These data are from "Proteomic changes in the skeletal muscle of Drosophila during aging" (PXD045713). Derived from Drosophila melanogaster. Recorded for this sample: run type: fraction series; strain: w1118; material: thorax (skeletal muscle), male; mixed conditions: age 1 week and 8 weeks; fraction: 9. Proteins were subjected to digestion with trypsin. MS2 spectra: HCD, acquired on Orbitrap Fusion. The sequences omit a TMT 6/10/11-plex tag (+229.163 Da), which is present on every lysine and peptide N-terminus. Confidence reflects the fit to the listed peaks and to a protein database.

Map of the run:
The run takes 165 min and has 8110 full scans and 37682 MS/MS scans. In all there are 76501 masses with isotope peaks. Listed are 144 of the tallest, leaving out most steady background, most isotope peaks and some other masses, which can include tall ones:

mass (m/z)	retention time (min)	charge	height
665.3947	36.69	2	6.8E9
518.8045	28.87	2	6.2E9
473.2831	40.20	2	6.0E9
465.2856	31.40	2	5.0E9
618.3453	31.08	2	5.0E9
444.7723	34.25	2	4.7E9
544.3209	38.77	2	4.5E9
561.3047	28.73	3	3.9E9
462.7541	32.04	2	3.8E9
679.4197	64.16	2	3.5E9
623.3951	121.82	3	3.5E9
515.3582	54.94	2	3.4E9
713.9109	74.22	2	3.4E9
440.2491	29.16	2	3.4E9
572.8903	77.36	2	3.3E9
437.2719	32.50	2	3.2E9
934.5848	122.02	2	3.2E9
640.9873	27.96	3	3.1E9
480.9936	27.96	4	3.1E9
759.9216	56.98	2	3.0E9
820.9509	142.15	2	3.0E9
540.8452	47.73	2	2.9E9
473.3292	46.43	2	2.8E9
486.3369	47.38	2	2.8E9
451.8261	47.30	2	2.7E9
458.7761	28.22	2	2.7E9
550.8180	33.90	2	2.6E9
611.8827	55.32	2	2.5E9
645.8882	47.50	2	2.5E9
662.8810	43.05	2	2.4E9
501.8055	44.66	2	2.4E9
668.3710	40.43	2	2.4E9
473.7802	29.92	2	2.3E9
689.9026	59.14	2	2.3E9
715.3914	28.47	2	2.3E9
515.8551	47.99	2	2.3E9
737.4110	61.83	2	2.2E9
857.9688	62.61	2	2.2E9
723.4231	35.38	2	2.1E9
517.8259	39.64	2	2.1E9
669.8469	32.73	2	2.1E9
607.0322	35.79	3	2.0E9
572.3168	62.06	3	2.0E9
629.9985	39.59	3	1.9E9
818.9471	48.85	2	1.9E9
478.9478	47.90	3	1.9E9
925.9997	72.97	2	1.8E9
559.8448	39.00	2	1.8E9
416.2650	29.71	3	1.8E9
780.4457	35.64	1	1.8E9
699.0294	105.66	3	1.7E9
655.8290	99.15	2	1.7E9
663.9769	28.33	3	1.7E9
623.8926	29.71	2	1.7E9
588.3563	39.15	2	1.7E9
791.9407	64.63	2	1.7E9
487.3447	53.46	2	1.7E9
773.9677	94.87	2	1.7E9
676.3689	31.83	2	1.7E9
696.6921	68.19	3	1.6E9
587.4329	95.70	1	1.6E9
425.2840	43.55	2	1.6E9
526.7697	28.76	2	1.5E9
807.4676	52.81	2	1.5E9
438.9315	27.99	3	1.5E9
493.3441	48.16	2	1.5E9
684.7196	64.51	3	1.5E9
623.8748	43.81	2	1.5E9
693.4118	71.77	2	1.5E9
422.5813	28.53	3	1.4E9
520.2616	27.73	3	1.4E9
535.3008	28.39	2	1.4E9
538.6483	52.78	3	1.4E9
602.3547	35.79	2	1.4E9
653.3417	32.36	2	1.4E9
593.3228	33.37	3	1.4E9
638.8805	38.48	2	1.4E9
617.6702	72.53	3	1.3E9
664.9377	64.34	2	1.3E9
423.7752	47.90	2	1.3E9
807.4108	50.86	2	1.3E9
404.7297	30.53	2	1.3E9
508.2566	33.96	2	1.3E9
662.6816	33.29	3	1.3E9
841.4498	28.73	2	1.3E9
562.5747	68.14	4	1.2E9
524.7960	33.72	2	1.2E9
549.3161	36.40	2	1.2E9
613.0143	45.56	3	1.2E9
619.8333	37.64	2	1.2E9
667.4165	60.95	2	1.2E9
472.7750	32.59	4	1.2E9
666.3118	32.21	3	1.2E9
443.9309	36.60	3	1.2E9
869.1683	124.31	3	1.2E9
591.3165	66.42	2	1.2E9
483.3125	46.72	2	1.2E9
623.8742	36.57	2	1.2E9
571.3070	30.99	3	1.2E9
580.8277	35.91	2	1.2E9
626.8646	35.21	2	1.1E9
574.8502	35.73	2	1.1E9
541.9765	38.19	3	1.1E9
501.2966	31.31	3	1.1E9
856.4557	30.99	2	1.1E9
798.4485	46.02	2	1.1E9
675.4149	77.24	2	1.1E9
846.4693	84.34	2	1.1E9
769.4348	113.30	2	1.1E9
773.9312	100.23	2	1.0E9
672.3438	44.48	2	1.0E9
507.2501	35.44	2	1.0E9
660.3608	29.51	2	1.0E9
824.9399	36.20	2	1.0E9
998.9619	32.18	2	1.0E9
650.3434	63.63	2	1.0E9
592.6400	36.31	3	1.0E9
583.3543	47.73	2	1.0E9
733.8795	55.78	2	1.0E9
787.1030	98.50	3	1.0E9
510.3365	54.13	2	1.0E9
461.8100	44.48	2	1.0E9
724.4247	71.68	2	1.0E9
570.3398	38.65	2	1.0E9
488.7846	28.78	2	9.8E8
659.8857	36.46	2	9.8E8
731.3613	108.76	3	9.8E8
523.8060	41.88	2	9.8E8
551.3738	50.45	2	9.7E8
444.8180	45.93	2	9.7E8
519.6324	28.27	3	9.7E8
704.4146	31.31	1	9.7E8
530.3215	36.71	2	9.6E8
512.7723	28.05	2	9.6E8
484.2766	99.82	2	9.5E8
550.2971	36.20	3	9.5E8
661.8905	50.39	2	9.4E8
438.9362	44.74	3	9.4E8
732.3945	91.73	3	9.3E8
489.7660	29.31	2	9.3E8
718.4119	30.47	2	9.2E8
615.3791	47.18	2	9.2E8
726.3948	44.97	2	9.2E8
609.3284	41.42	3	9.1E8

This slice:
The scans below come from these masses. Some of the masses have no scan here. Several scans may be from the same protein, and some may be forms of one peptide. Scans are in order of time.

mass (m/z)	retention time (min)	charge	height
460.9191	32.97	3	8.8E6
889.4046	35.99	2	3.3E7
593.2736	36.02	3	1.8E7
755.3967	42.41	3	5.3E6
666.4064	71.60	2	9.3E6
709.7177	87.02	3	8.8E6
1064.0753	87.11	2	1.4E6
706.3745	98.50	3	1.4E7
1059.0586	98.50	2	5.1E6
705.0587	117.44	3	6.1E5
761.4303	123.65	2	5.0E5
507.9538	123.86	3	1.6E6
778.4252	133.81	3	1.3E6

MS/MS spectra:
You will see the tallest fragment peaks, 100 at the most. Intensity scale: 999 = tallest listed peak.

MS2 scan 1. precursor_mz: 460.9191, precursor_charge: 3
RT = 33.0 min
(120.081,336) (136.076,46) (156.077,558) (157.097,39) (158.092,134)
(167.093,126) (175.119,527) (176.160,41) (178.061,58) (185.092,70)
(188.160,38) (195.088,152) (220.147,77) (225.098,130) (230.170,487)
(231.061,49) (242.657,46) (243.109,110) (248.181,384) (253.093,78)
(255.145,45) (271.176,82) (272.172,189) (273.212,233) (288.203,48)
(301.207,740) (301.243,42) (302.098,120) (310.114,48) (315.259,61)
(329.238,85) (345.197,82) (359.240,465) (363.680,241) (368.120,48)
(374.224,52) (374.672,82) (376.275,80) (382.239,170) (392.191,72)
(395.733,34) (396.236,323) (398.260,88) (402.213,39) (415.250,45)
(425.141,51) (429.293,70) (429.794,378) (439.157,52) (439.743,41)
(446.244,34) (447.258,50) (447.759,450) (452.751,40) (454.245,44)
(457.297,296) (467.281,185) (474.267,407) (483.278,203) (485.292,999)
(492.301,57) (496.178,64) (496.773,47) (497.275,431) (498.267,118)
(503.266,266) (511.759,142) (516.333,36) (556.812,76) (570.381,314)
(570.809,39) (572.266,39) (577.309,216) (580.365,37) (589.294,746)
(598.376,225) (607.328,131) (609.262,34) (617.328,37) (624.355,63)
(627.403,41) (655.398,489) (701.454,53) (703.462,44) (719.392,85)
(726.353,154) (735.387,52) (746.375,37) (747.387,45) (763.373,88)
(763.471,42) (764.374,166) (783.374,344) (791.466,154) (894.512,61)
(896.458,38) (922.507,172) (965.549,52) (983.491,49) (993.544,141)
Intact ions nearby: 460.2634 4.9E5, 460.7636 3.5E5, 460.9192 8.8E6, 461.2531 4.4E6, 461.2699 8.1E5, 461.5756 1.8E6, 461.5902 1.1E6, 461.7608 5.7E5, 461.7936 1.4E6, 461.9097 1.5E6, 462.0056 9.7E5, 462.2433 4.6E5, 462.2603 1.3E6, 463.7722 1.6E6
Sequences that fit:
1. APSIGHDDALR | 0.99
Fragment annotation: 485.292 b3, 589.294 y5, 301.207 b1, 175.119 y1, 655.398 b5, 230.170 tag ion, 359.240 y3, 474.267 y4, 783.374 y7, 570.381 a4, 457.297 a3, 363.680 y6^2, 273.212 a1, 598.376 b4, 467.281 b3-H2O, 726.353 y6, 195.088 GH internal, 511.759 b8^2, 158.092 y1-NH3, 225.098 HD-CO internal, 167.093 GH-CO internal, 302.098 DDA internal, 398.260 b2, 271.176 y2-NH3, 253.093 HD internal, 392.191 y7^2, 185.092 PS internal, 439.157 HDDA internal, 425.141 GHDD internal, 231.061 DD internal, 983.491 y9, 368.120 HDD internal, 288.203 y2, 310.114 GHD internal, 454.245 b7^2, 627.403 a5, 157.097 PS-CO internal, 572.266 y5-NH3, 896.458 y8, 580.365 b4-H2O

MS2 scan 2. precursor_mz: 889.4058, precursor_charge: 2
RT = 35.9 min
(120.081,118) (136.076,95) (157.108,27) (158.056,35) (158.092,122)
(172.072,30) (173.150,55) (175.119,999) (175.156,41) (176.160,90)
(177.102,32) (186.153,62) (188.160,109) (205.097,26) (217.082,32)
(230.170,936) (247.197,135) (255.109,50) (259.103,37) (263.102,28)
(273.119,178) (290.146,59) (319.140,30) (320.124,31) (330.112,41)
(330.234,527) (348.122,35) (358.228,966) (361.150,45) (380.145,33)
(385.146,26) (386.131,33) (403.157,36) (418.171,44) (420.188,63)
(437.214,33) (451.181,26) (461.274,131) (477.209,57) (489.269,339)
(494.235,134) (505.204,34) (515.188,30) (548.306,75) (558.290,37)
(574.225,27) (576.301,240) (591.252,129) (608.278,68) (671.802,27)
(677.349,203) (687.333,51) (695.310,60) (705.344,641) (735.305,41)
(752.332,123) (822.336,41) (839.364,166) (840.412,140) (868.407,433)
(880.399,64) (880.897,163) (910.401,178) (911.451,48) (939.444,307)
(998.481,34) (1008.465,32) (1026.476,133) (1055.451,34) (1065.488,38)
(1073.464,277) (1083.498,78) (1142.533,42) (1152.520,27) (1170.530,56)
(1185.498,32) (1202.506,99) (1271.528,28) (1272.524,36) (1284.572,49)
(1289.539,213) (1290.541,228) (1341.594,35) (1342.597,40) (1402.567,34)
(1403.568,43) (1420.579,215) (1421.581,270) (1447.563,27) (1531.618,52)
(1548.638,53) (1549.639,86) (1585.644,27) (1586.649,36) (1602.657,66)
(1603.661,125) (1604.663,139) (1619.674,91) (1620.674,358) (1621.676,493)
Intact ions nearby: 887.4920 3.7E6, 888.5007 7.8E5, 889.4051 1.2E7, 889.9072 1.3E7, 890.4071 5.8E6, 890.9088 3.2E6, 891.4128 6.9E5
Sequences that fit:
1. QMSEYASGSNGFDR | 0.99
Fragment annotation: 175.119 y1, 358.228 b1, 230.170 tag ion, 705.344 b4, 330.234 a1, 868.407 b5, 489.269 b2, 939.444 b6, 1073.464 y10, 1421.581 y13+i, 576.301 b3, 1290.541 y12+i, 1420.579 y13, 1289.539 y12, 677.349 a4, 273.119 y2-NH3, 910.401 y9, 839.364 y8, 880.897 precursor-NH3^2, 840.412 a5, 494.235 y4, 1026.476 b7, 461.274 a2, 591.252 y5-NH3, 752.332 y7, 158.092 y1-NH3, 120.081 imm F, 1202.506 y11, 136.076 imm Y, 1083.498 b8, 548.306 a3, 608.278 y5, 880.399 precursor-H2O^2, 420.188 y8^2, 695.310 y6, 290.146 y2, 477.209 y4-NH3, 1170.530 b9, 687.333 b4-H2O, 1284.572 b10, 911.451 a6, 1403.568 y13-H2O+i, 1142.533 a9, 735.305 y7-NH3, 330.112 MSE-H2O internal, 822.336 y8-NH3, 1342.597 b11+i, 1065.488 b8-H2O, 558.290 b3-H2O, 259.103 GSN internal, 1272.524 y12-H2O+i, 1586.649 b13-NH3, 1341.594 b11, 348.122 MSE internal, 998.481 a7, 1055.451 y10-H2O, 1402.567 y13-H2O, 437.214 y3, 380.145 SEY internal, 177.102 GF-CO internal, 217.082 SE internal, 1008.465 b7-H2O, 320.124 GFD internal, 172.072 NG internal, 319.140 NGF internal, 263.102 FD internal, 1271.528 y12-H2O, 1152.520 b9-H2O, 157.108 y1-H2O, 205.097 GF internal, 451.181 SEYA internal

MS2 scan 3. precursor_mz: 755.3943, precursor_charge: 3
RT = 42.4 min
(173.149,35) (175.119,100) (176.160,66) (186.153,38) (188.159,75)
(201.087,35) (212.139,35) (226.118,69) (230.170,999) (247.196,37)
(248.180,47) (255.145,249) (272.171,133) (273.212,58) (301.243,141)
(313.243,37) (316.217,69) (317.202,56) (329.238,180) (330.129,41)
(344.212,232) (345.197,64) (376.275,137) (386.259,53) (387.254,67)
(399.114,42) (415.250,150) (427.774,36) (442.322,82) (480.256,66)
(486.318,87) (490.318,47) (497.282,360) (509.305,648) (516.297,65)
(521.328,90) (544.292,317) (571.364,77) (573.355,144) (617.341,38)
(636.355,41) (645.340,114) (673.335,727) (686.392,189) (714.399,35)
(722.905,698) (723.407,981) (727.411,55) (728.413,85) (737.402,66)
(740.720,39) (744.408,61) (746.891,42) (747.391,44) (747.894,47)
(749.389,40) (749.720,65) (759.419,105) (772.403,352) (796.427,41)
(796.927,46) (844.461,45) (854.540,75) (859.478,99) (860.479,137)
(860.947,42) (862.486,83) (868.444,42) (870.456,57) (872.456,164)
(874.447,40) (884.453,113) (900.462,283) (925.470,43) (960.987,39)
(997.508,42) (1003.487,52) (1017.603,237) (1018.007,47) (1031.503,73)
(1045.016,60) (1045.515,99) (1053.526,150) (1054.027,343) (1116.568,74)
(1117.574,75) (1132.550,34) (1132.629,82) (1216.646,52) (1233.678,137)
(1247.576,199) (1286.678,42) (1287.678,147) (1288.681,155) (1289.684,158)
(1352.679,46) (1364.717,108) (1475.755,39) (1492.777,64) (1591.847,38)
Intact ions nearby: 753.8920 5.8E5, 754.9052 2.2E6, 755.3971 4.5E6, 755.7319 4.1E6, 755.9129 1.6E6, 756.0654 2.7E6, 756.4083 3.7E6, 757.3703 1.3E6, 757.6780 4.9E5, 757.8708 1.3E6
Sequences that fit:
1. NAEEVQMTDYKPQPR | 0.99
Fragment annotation: 230.170 tag ion, 673.335 b4, 509.305 y6^2, 497.282 y4, 772.403 b5, 544.292 b3, 900.462 b6, 255.145 y2-NH3, 1017.603 y6, 344.212 b1, 1247.576 b9, 415.250 b2, 1233.678 y8, 272.171 y2, 645.340 a4, 884.453 b11^2, 1364.717 y9, 175.119 y1, 521.328 YK internal, 1132.629 y7, 854.540 y5, 1031.503 b7, 316.217 a1, 226.118 PQ internal, 387.254 a2, 480.256 y4-NH3, 737.402 TDYK internal, 749.720 precursor-NH3^3, 516.297 a3, 1492.777 y10, 744.408 a5, 1216.646 y8-NH3, 747.894 y10^2+2i, 796.927 y11^2+i, 747.391 y10^2+i, 925.470 y13^2, 746.891 y10^2, 860.947 y12^2, 330.129 AEE internal, 636.355 DYK internal, 796.427 y11^2, 749.389 precursor-H2O^3, 1475.755 y10-NH3, 960.987 y14^2, 1591.847 y11, 617.341 y8^2, 427.774 y5^2, 201.087 AE internal, 1132.550 b8

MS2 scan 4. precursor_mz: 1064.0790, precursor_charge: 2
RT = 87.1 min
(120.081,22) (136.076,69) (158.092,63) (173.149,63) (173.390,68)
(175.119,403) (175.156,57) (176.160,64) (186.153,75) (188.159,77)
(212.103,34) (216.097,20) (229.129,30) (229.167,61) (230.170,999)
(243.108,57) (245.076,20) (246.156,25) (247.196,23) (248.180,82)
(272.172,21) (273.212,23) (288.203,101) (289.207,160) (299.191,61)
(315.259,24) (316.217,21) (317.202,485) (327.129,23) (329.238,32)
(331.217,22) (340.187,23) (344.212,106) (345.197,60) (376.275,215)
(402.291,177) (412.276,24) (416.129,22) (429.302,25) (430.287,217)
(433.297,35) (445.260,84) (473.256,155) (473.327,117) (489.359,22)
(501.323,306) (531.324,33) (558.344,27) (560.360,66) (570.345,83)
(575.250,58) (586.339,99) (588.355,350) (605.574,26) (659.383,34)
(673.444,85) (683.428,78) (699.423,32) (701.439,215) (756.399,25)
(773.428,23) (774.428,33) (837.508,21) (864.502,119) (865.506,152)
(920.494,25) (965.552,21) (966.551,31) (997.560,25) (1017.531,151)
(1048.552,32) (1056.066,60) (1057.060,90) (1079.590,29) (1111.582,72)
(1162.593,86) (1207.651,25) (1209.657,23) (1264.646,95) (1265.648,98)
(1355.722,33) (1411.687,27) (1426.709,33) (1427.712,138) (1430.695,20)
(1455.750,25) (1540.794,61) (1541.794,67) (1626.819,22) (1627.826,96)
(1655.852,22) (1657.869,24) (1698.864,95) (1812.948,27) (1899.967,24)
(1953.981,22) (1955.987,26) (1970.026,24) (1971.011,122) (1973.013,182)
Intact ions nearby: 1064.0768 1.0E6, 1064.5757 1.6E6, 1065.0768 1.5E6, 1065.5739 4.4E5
Sequences that fit:
1. SIASLYTNQFNQTALAR | 0.90
Fragment annotation: 230.170 tag ion, 317.202 b1, 175.119 y1, 588.355 b4, 501.323 b3, 430.287 b2, 701.439 b5, 402.291 a2, 289.207 a1, 864.502 b6, 473.327 a3, 1162.593 y10, 673.444 a5, 570.345 b4-H2O, 683.428 b5-H2O, 136.076 imm Y, 560.360 a4, 158.092 y1-NH3, 659.383 y6, 1426.709 y12, 531.324 y5, 1048.552 y9, 229.129 y2-NH3, 1079.590 b8, 756.399 y7-NH3, 1207.651 b9, 246.156 y2, 920.494 y8, 412.276 b2-H2O, 773.428 y7, 1626.819 y14, 120.081 imm F, 965.552 b7

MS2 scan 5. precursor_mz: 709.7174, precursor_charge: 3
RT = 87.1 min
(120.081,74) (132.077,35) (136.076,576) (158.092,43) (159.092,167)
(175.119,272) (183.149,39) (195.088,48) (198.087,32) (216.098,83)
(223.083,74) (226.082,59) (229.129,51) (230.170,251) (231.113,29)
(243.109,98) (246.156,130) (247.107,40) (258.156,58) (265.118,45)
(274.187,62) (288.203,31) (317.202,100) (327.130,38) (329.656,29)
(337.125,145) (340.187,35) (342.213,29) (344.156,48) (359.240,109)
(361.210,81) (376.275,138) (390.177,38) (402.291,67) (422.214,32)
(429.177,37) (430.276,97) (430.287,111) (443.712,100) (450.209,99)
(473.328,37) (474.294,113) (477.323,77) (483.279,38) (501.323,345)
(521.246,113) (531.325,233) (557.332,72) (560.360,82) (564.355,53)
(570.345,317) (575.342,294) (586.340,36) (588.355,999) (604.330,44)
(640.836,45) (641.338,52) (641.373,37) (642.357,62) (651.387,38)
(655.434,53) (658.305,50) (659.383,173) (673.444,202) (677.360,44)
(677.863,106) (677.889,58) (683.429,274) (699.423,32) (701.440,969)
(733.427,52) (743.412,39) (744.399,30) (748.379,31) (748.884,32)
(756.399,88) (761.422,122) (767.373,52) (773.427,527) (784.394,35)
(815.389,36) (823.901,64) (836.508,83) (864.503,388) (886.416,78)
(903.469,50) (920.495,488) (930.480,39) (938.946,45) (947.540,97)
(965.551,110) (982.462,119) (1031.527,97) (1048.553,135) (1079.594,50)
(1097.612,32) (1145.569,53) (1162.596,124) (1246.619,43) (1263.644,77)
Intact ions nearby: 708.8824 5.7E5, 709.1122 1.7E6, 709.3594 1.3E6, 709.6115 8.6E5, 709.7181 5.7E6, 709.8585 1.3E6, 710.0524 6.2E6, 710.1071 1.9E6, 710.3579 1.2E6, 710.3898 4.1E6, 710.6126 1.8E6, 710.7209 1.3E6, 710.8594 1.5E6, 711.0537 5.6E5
The same neutral mass as scan 4, at another charge and at about the same time. Shared peaks include scan 4's y1, y2, y5, y6, y7, y8, y9 and y10.
Sequences that fit:
1. SIASLYTNQFNQTALAR | 0.99
Fragment annotation: 588.355 b4, 701.440 b5, 136.076 imm Y, 773.427 y7, 920.495 y8, 864.503 b6, 501.323 b3, 570.345 b4-H2O, 683.429 b5-H2O, 175.119 y1, 230.170 tag ion, 531.325 y5, 673.444 a5, 659.383 y6, 1048.553 y9, 246.156 y2, 1162.596 y10, 430.287 b2, 965.551 b7, 359.240 y3, 317.202 b1, 243.109 NQ internal, 430.276 y4, 947.540 b7-H2O, 1031.527 y9-NH3, 756.399 y7-NH3, 836.508 a6, 216.098 TN internal, 560.360 a4, 1263.644 y11, 120.081 imm F, 402.291 a2, 642.357 y6-NH3, 1145.569 y10-NH3, 229.129 y2-NH3, 1079.594 b8, 903.469 y8-NH3, 344.156 TNQ internal, 265.118 YT internal, 1246.619 y11-NH3, 158.092 y1-NH3, 247.107 YT-H2O internal, 390.177 NQF internal, 473.328 a3, 641.373 y6-H2O, 198.087 TN-H2O internal, 342.213 y3-NH3

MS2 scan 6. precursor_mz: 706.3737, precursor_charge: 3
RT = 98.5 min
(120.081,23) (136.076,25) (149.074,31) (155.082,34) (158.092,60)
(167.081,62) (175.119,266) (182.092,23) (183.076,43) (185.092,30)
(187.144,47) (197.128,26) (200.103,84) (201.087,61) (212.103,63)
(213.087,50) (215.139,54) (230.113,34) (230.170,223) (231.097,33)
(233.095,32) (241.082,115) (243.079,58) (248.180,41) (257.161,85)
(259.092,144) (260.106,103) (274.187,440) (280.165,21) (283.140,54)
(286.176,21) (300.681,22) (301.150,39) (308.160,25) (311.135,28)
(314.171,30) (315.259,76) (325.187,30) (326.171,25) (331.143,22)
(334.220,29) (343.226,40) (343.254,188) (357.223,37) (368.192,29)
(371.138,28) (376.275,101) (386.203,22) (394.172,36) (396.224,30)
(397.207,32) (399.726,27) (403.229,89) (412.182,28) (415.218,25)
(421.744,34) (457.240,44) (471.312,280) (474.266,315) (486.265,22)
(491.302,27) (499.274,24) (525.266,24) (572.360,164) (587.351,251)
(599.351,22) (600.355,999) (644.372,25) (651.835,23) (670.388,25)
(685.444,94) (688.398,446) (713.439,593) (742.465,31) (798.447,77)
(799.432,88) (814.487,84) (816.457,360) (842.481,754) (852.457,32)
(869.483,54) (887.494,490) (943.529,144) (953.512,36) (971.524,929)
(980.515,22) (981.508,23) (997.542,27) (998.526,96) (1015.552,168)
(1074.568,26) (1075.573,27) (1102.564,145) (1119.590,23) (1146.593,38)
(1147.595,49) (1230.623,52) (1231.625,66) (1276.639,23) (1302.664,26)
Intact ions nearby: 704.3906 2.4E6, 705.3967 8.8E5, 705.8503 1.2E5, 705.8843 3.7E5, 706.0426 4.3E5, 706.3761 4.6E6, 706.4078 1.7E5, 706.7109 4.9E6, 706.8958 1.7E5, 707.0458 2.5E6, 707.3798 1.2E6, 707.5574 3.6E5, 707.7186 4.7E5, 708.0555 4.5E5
Sequences that fit:
1. IQEIEEMQAQTIAEVR | 0.99
Fragment annotation: 600.355 b3, 971.524 b6, 842.481 b5, 713.439 b4, 887.494 y8, 688.398 y6, 274.187 y2, 816.457 y7, 474.266 y4, 471.312 b2, 175.119 y1, 587.351 y5, 230.170 tag ion, 343.254 b1, 1015.552 y9, 572.360 a3, 1102.564 b7, 259.092 EE internal, 943.529 a6, 241.082 EE-H2O internal, 260.106 MQ internal, 998.526 y9-NH3, 685.444 a4, 403.229 y3, 799.432 y7-NH3, 257.161 y2-NH3, 200.103 QA internal, 814.487 a5, 798.447 y7-H2O, 315.259 a1, 1231.625 b8+i, 212.103 QT-H2O internal, 201.087 AE internal, 158.092 y1-NH3, 215.139 TI internal, 283.140 AQT-H2O internal, 869.483 y8-H2O, 1230.623 b8, 1147.595 y10+i, 187.144 TI-CO internal, 457.240 y4-NH3, 183.076 AE-H2O internal, 301.150 AQT internal, 1146.593 y10, 953.512 b6-H2O, 230.113 QT internal, 231.097 EE-CO internal, 314.171 IAE internal, 399.726 y7-H2O^2, 1075.573 a7+i, 997.542 y9-H2O, 197.128 TI-H2O internal, 1074.568 a7, 415.218 TIAE internal, 670.388 y6-H2O, 499.274 y9-H2O^2, 331.143 MQA internal, 386.203 y3-NH3, 286.176 TIA internal

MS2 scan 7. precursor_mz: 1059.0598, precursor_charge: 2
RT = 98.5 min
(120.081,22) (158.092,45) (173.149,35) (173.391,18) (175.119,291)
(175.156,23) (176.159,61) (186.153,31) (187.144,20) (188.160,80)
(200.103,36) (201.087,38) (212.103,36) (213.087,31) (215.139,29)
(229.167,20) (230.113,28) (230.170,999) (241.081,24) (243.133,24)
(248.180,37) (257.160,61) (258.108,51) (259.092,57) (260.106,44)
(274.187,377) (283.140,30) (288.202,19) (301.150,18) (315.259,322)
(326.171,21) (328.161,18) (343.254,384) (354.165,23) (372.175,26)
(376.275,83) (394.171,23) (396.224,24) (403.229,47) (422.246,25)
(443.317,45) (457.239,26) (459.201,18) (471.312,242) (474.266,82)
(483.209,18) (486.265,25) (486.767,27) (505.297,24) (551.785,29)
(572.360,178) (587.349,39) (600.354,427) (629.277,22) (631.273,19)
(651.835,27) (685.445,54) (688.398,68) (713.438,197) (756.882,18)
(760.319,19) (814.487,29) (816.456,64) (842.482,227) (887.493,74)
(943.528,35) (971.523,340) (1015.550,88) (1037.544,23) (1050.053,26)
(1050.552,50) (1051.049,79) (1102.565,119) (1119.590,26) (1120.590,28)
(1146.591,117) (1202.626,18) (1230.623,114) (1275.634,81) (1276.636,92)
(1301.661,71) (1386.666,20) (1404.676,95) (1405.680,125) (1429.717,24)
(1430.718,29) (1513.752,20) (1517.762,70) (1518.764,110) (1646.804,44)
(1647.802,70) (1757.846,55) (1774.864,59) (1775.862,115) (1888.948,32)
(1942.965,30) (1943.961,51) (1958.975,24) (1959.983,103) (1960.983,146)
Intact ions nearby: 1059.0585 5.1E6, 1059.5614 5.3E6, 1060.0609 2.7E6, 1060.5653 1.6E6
Same neutral mass as scan 6, at another charge and at about the same time. The peaks in common include that scan's y3, y4, y5, y6, y7, y8, y9 and y10.
Sequences that fit:
1. IQEIEEMQAQTIAEVR | 0.99
Fragment annotation: 230.170 tag ion, 600.354 b3, 343.254 b1, 274.187 y2, 971.523 b6, 315.259 a1, 175.119 y1, 471.312 b2, 842.482 b5, 713.438 b4, 572.360 a3, 1405.680 y12+i, 1102.565 b7, 1146.591 y10, 1775.862 y15+i, 1230.623 b8, 1518.764 y13+i, 1404.676 y12, 1276.636 y11+i, 1015.550 y9, 474.266 y4, 1275.634 y11, 1051.049 precursor-NH3^2+i, 887.493 y8, 1301.661 b9, 1517.762 y13, 1647.802 y14+i, 688.398 y6, 816.456 y7, 257.160 y2-NH3, 1774.864 y15, 259.092 EE internal, 1757.846 y15-NH3, 685.445 a4, 258.108 QE internal, 1050.552 precursor-NH3^2, 403.229 y3, 158.092 y1-NH3, 443.317 a2, 1646.804 y14, 260.106 MQ internal, 587.349 y5, 201.087 AE internal, 200.103 QA internal, 212.103 QT-H2O internal, 943.528 a6, 283.140 AQT-H2O internal, 814.487 a5, 215.139 TI internal, 1430.718 b10+i, 230.113 QT internal, 1050.053 precursor-H2O^2, 372.175 EIE internal, 457.239 y4-NH3, 241.081 EE-H2O internal, 1429.717 b10, 243.133 EI internal, 354.165 EIE-H2O internal, 1386.666 y12-H2O, 187.144 TI-CO internal, 328.161 QAQ internal, 1202.626 a8, 301.150 AQT internal, 459.201 MQAQ internal

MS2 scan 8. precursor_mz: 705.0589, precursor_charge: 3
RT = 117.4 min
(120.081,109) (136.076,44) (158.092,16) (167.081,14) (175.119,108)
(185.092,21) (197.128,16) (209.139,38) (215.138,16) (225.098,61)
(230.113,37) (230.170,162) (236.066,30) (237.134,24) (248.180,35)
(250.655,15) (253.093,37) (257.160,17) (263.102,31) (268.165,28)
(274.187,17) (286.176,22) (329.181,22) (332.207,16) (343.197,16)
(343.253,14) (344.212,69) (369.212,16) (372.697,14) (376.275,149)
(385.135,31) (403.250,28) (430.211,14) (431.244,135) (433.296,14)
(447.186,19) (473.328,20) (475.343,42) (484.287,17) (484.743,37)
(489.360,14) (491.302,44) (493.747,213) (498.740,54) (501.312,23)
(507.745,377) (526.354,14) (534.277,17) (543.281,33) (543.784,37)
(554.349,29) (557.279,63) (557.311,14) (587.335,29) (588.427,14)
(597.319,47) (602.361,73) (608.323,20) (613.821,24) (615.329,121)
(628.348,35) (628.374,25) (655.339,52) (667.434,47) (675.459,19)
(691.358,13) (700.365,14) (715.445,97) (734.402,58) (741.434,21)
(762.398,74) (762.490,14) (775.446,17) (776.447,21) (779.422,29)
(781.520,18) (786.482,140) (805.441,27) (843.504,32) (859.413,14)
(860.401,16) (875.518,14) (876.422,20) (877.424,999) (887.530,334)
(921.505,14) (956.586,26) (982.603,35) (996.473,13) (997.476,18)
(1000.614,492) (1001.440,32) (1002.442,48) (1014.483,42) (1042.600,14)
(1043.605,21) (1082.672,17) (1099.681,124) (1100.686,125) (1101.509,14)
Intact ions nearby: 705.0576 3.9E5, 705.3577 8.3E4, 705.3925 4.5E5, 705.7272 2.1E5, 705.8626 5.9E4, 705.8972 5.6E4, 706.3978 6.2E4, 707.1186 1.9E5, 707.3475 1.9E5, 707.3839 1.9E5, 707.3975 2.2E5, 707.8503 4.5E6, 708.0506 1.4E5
Sequences that fit:
1. NSPSFDHVLTAITQVVR | 0.99
Fragment annotation: 877.424 b6, 1000.614 y9, 507.745 b7^2, 887.530 y8, 230.170 tag ion, 786.482 y7, 431.244 b2, 1100.686 y10+i, 1099.681 y10, 615.329 b4, 120.081 imm F, 175.119 y1, 715.445 y6, 762.398 b5, 602.361 y5, 344.212 b1, 557.279 b8^2, 225.098 DH-CO internal, 734.402 a5, 498.740 b7-H2O^2, 655.339 b10-H2O^2, 597.319 b4-H2O, 1014.483 b7, 209.139 HV-CO internal, 253.093 DH internal, 230.113 TQ internal, 982.603 y9-H2O, 263.102 FD internal, 587.335 a4, 268.165 LTA-H2O internal, 403.250 a2, 237.134 HV internal, 613.821 b9^2, 501.312 y4, 286.176 LTA internal, 329.181 TQV internal, 185.092 SP internal, 447.186 PSFD internal, 257.160 y2-NH3, 274.187 y2, 484.287 y4-NH3, 197.128 LT-H2O internal, 158.092 y1-NH3, 215.138 LT internal, 343.197 ITQ internal, 860.401 b6-NH3, 167.081 SP-H2O internal, 859.413 b6-H2O, 996.473 b7-H2O

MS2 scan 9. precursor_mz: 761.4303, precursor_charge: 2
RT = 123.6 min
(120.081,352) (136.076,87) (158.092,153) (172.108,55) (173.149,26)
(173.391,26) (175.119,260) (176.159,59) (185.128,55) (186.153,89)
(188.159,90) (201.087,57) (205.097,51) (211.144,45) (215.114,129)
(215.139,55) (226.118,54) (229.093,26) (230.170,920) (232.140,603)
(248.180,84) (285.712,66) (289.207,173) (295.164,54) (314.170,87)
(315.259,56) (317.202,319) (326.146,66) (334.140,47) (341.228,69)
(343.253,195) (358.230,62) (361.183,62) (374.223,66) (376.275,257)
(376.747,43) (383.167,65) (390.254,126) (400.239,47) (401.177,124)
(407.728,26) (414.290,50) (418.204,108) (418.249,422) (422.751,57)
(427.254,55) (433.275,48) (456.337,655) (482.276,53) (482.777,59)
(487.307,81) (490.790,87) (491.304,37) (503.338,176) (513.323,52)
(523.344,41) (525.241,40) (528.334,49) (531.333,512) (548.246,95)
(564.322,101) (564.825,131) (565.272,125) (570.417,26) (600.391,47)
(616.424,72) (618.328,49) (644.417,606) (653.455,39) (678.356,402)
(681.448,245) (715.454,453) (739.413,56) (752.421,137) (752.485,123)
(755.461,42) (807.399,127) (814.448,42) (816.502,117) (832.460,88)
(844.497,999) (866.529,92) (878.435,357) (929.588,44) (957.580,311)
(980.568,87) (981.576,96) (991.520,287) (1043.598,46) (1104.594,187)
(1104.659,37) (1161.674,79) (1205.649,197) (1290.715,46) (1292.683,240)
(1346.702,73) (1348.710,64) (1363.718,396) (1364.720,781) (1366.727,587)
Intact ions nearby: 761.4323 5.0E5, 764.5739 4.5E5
Sequences that fit:
1. STLLAELFGEGR | 0.99
Fragment annotation: 844.497 b6, 230.170 tag ion, 644.417 b4, 232.140 y2, 531.333 b3, 715.454 b5, 418.249 b2, 678.356 y6, 878.435 y8, 120.081 imm F, 317.202 b1, 957.580 b7, 991.520 y9, 175.119 y1, 1205.649 y11, 1104.594 y10, 503.338 a3, 289.207 a1, 158.092 y1-NH3, 752.421 precursor-H2O^2, 215.114 y2-NH3, 807.399 y7, 390.254 a2, 565.272 y5, 401.177 y4-NH3, 816.502 a6, 418.204 y4, 548.246 y5-NH3, 314.170 LAE internal, 1161.674 b9, 616.424 a4, 361.183 y3, 201.087 AE internal, 427.254 LLAE internal, 185.128 LA internal, 215.139 TL internal, 513.323 b3-H2O, 205.097 FG internal, 334.140 FGE internal, 400.239 b2-H2O, 1290.715 b10, 929.588 a7

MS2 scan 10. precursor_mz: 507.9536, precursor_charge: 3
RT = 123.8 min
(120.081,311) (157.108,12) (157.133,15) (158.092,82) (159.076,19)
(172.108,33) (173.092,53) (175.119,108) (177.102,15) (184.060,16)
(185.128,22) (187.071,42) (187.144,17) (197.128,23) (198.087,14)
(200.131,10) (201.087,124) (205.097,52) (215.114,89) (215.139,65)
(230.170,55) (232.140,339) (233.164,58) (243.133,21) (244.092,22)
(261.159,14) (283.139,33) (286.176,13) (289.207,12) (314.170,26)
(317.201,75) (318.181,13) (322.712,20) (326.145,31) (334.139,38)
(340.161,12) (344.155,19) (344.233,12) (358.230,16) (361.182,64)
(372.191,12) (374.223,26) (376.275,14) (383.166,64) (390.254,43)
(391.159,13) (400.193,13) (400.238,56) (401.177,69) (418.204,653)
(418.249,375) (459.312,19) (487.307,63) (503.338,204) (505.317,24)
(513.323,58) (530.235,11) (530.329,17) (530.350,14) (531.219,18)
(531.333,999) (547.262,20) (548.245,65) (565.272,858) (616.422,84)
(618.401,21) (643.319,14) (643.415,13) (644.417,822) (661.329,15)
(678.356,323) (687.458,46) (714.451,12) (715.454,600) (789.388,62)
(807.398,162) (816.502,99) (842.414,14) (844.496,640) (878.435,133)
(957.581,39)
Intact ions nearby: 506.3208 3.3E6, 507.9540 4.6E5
The same neutral mass as scan 9, at another charge and at about the same time. Shared peaks include scan 9's y1, y2, y3, y4, y5, y6, y7 and y8.
Sequences that fit:
1. STLLAELFGEGR | 0.99
Fragment annotation: 531.333 b3, 565.272 y5, 644.417 b4, 418.204 y4, 844.496 b6, 715.454 b5, 418.249 b2, 232.140 y2, 678.356 y6, 120.081 imm F, 503.338 a3, 807.398 y7, 878.435 y8, 201.087 AE internal, 175.119 y1, 816.502 a6, 215.114 y2-NH3, 616.422 a4, 158.092 y1-NH3, 317.201 b1, 401.177 y4-NH3, 215.139 TL internal, 548.245 y5-NH3, 361.182 y3, 789.388 y7-H2O, 233.164 LF-CO internal, 513.323 b3-H2O, 400.238 b2-H2O, 230.170 tag ion, 173.092 AE-CO internal, 205.097 FG internal, 687.458 a5, 390.254 a2, 187.071 GE internal, 957.581 b7, 334.139 FGE internal, 283.139 y5^2, 314.170 LAE internal, 197.128 TL-H2O internal, 244.092 GEG internal, 185.128 LA internal, 243.133 EL internal, 547.262 y5-H2O, 159.076 GE-CO internal, 344.155 y3-NH3, 187.144 TL-CO internal, 157.133 LA-CO internal, 661.329 y6-NH3, 177.102 FG-CO internal, 261.159 LF internal, 400.193 y4-H2O, 318.181 LFG internal, 391.159 FGEG internal, 157.108 y1-H2O, 289.207 a1

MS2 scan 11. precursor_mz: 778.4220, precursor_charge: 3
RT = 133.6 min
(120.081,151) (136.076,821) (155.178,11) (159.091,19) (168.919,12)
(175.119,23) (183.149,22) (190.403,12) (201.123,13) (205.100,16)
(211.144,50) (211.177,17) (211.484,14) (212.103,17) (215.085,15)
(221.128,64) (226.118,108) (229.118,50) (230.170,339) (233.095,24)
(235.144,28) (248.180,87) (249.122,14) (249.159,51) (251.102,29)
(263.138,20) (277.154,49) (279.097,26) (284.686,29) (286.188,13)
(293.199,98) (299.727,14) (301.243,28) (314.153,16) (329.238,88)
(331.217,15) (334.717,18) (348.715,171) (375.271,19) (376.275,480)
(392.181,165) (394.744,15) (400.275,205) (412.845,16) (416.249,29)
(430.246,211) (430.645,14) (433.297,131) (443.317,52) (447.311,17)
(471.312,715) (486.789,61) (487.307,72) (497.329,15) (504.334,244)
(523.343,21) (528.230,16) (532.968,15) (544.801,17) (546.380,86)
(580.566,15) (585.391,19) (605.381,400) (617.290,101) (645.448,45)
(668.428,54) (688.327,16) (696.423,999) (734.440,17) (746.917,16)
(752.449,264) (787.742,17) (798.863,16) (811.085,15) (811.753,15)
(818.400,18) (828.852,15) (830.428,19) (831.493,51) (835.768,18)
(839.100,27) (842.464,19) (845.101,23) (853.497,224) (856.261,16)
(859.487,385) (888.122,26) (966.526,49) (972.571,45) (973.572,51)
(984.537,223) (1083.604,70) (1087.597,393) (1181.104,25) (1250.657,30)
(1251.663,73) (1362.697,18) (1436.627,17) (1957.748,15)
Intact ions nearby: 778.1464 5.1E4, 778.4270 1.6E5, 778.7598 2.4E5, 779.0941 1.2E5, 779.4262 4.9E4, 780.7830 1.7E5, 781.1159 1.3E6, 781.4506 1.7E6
Sequences that fit:
1. VAAPQYIDYVMTFTQK | 0.99
Fragment annotation: 696.423 b5, 136.076 imm Y, 471.312 b3, 376.275 y1, 605.381 y3, 1087.597 b8, 859.487 b6, 230.170 tag ion, 752.449 y4, 504.334 y2, 853.497 y5, 984.537 y6, 400.275 b2, 392.181 YID internal, 120.081 imm F, 226.118 PQ internal, 617.290 PQYID internal, 329.238 b1, 487.307 y2-NH3, 1083.604 y7, 221.128 TF-CO internal, 668.428 a5, 443.317 a3, 973.572 b7+i, 249.159 YI-CO internal, 831.493 a6, 229.118 ID internal, 966.526 y6-H2O, 277.154 YI internal, 972.571 b7, 1250.657 b9, 251.102 DY-CO internal, 235.144 YV-CO internal, 301.243 a1, 279.097 DY internal, 233.095 MT internal, 263.138 YV internal, 842.464 b6-NH3, 734.440 y4-H2O, 205.100 MT-CO internal, 215.085 MT-H2O internal, 249.122 TF internal, 201.123 ID-CO internal

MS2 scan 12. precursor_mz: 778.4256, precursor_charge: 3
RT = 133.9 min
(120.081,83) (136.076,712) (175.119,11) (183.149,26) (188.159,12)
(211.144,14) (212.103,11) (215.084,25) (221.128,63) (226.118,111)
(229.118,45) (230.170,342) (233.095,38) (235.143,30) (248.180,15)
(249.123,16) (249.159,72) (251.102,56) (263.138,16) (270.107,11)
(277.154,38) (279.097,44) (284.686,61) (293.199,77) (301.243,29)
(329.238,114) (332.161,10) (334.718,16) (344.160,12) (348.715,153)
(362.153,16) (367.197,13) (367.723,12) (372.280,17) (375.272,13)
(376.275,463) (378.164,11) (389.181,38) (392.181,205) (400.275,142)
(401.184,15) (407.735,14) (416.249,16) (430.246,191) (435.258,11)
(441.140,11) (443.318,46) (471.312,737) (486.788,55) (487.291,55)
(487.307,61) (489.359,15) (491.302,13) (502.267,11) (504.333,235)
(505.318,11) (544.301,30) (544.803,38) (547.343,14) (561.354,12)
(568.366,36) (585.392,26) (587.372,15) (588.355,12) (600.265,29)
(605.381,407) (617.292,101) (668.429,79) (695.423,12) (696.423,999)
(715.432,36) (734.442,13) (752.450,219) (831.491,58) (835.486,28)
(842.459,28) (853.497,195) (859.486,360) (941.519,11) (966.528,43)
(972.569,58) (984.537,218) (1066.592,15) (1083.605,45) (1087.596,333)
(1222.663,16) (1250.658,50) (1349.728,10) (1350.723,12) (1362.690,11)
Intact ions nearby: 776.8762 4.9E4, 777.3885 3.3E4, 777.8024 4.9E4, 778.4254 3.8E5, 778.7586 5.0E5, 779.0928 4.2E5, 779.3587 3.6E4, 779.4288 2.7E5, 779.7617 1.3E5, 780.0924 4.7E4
Same precursor as scan 11 and at about the same time. The peaks in common include scan 11's b9, y1, y2, y3, y4, y5, y6 and y7.
Sequences that fit:
1. VAAPQYIDYVMTFTQK | 0.99
Fragment annotation: 696.423 b5, 471.312 b3, 136.076 imm Y, 376.275 y1, 605.381 y3, 859.486 b6, 230.170 tag ion, 1087.596 b8, 504.333 y2, 752.450 y4, 984.537 y6, 392.181 YID internal, 853.497 y5, 400.275 b2, 329.238 b1, 226.118 PQ internal, 617.292 PQYID internal, 120.081 imm F, 668.429 a5, 249.159 YI-CO internal, 221.128 TF-CO internal, 487.307 y2-NH3, 972.569 b7, 831.491 a6, 251.102 DY-CO internal, 1250.658 b9, 443.318 a3, 229.118 ID internal, 1083.605 y7, 279.097 DY internal, 966.528 y6-H2O, 233.095 MT internal, 389.181 PQY internal, 277.154 YI internal, 568.366 b4, 235.143 YV-CO internal, 301.243 a1, 842.459 b6-NH3, 835.486 y5-H2O, 215.084 MT-H2O internal, 372.280 a2, 263.138 YV internal, 249.123 TF internal, 1222.663 a9, 587.372 y3-H2O, 734.442 y4-H2O, 1350.723 b10+i, 588.355 y3-NH3, 367.723 y4-H2O^2, 378.164 DYV internal, 502.267 PQYI internal, 332.161 VMT internal, 1349.728 b10

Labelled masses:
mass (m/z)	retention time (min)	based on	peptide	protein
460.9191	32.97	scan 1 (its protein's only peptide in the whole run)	APSIGHDDALR	dre4 (rests on one peptide)
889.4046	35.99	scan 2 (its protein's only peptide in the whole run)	QMSEYASGSNGFDR	CG16985 protein (Q9VZZ6) (rests on one peptide)
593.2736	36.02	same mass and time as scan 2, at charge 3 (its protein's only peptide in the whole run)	QMSEYASGSNGFDR	CG16985 protein (Q9VZZ6) (rests on one peptide)
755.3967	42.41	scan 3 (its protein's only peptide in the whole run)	NAEEVQMTDYKPQPR	DnaJ-H (rests on one peptide)
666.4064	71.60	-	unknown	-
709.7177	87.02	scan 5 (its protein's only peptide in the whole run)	SIASLYTNQFNQTALAR	Ufl1 (rests on one peptide)
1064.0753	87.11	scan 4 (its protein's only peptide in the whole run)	SIASLYTNQFNQTALAR	Ufl1 (rests on one peptide)
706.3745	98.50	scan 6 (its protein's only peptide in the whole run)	IQEIEEMQAQTIAEVR	Nasp (rests on one peptide)
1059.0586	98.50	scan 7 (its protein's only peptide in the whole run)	IQEIEEMQAQTIAEVR	Nasp (rests on one peptide)
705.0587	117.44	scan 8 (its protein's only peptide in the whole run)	NSPSFDHVLTAITQVVR	CG17528 (rests on one peptide)
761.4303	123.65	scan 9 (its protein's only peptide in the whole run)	STLLAELFGEGR	Ktl (rests on one peptide)
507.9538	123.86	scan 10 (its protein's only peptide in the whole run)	STLLAELFGEGR	Ktl (rests on one peptide)
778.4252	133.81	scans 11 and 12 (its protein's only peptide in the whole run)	VAAPQYIDYVMTFTQK	Mob2 (rests on one peptide)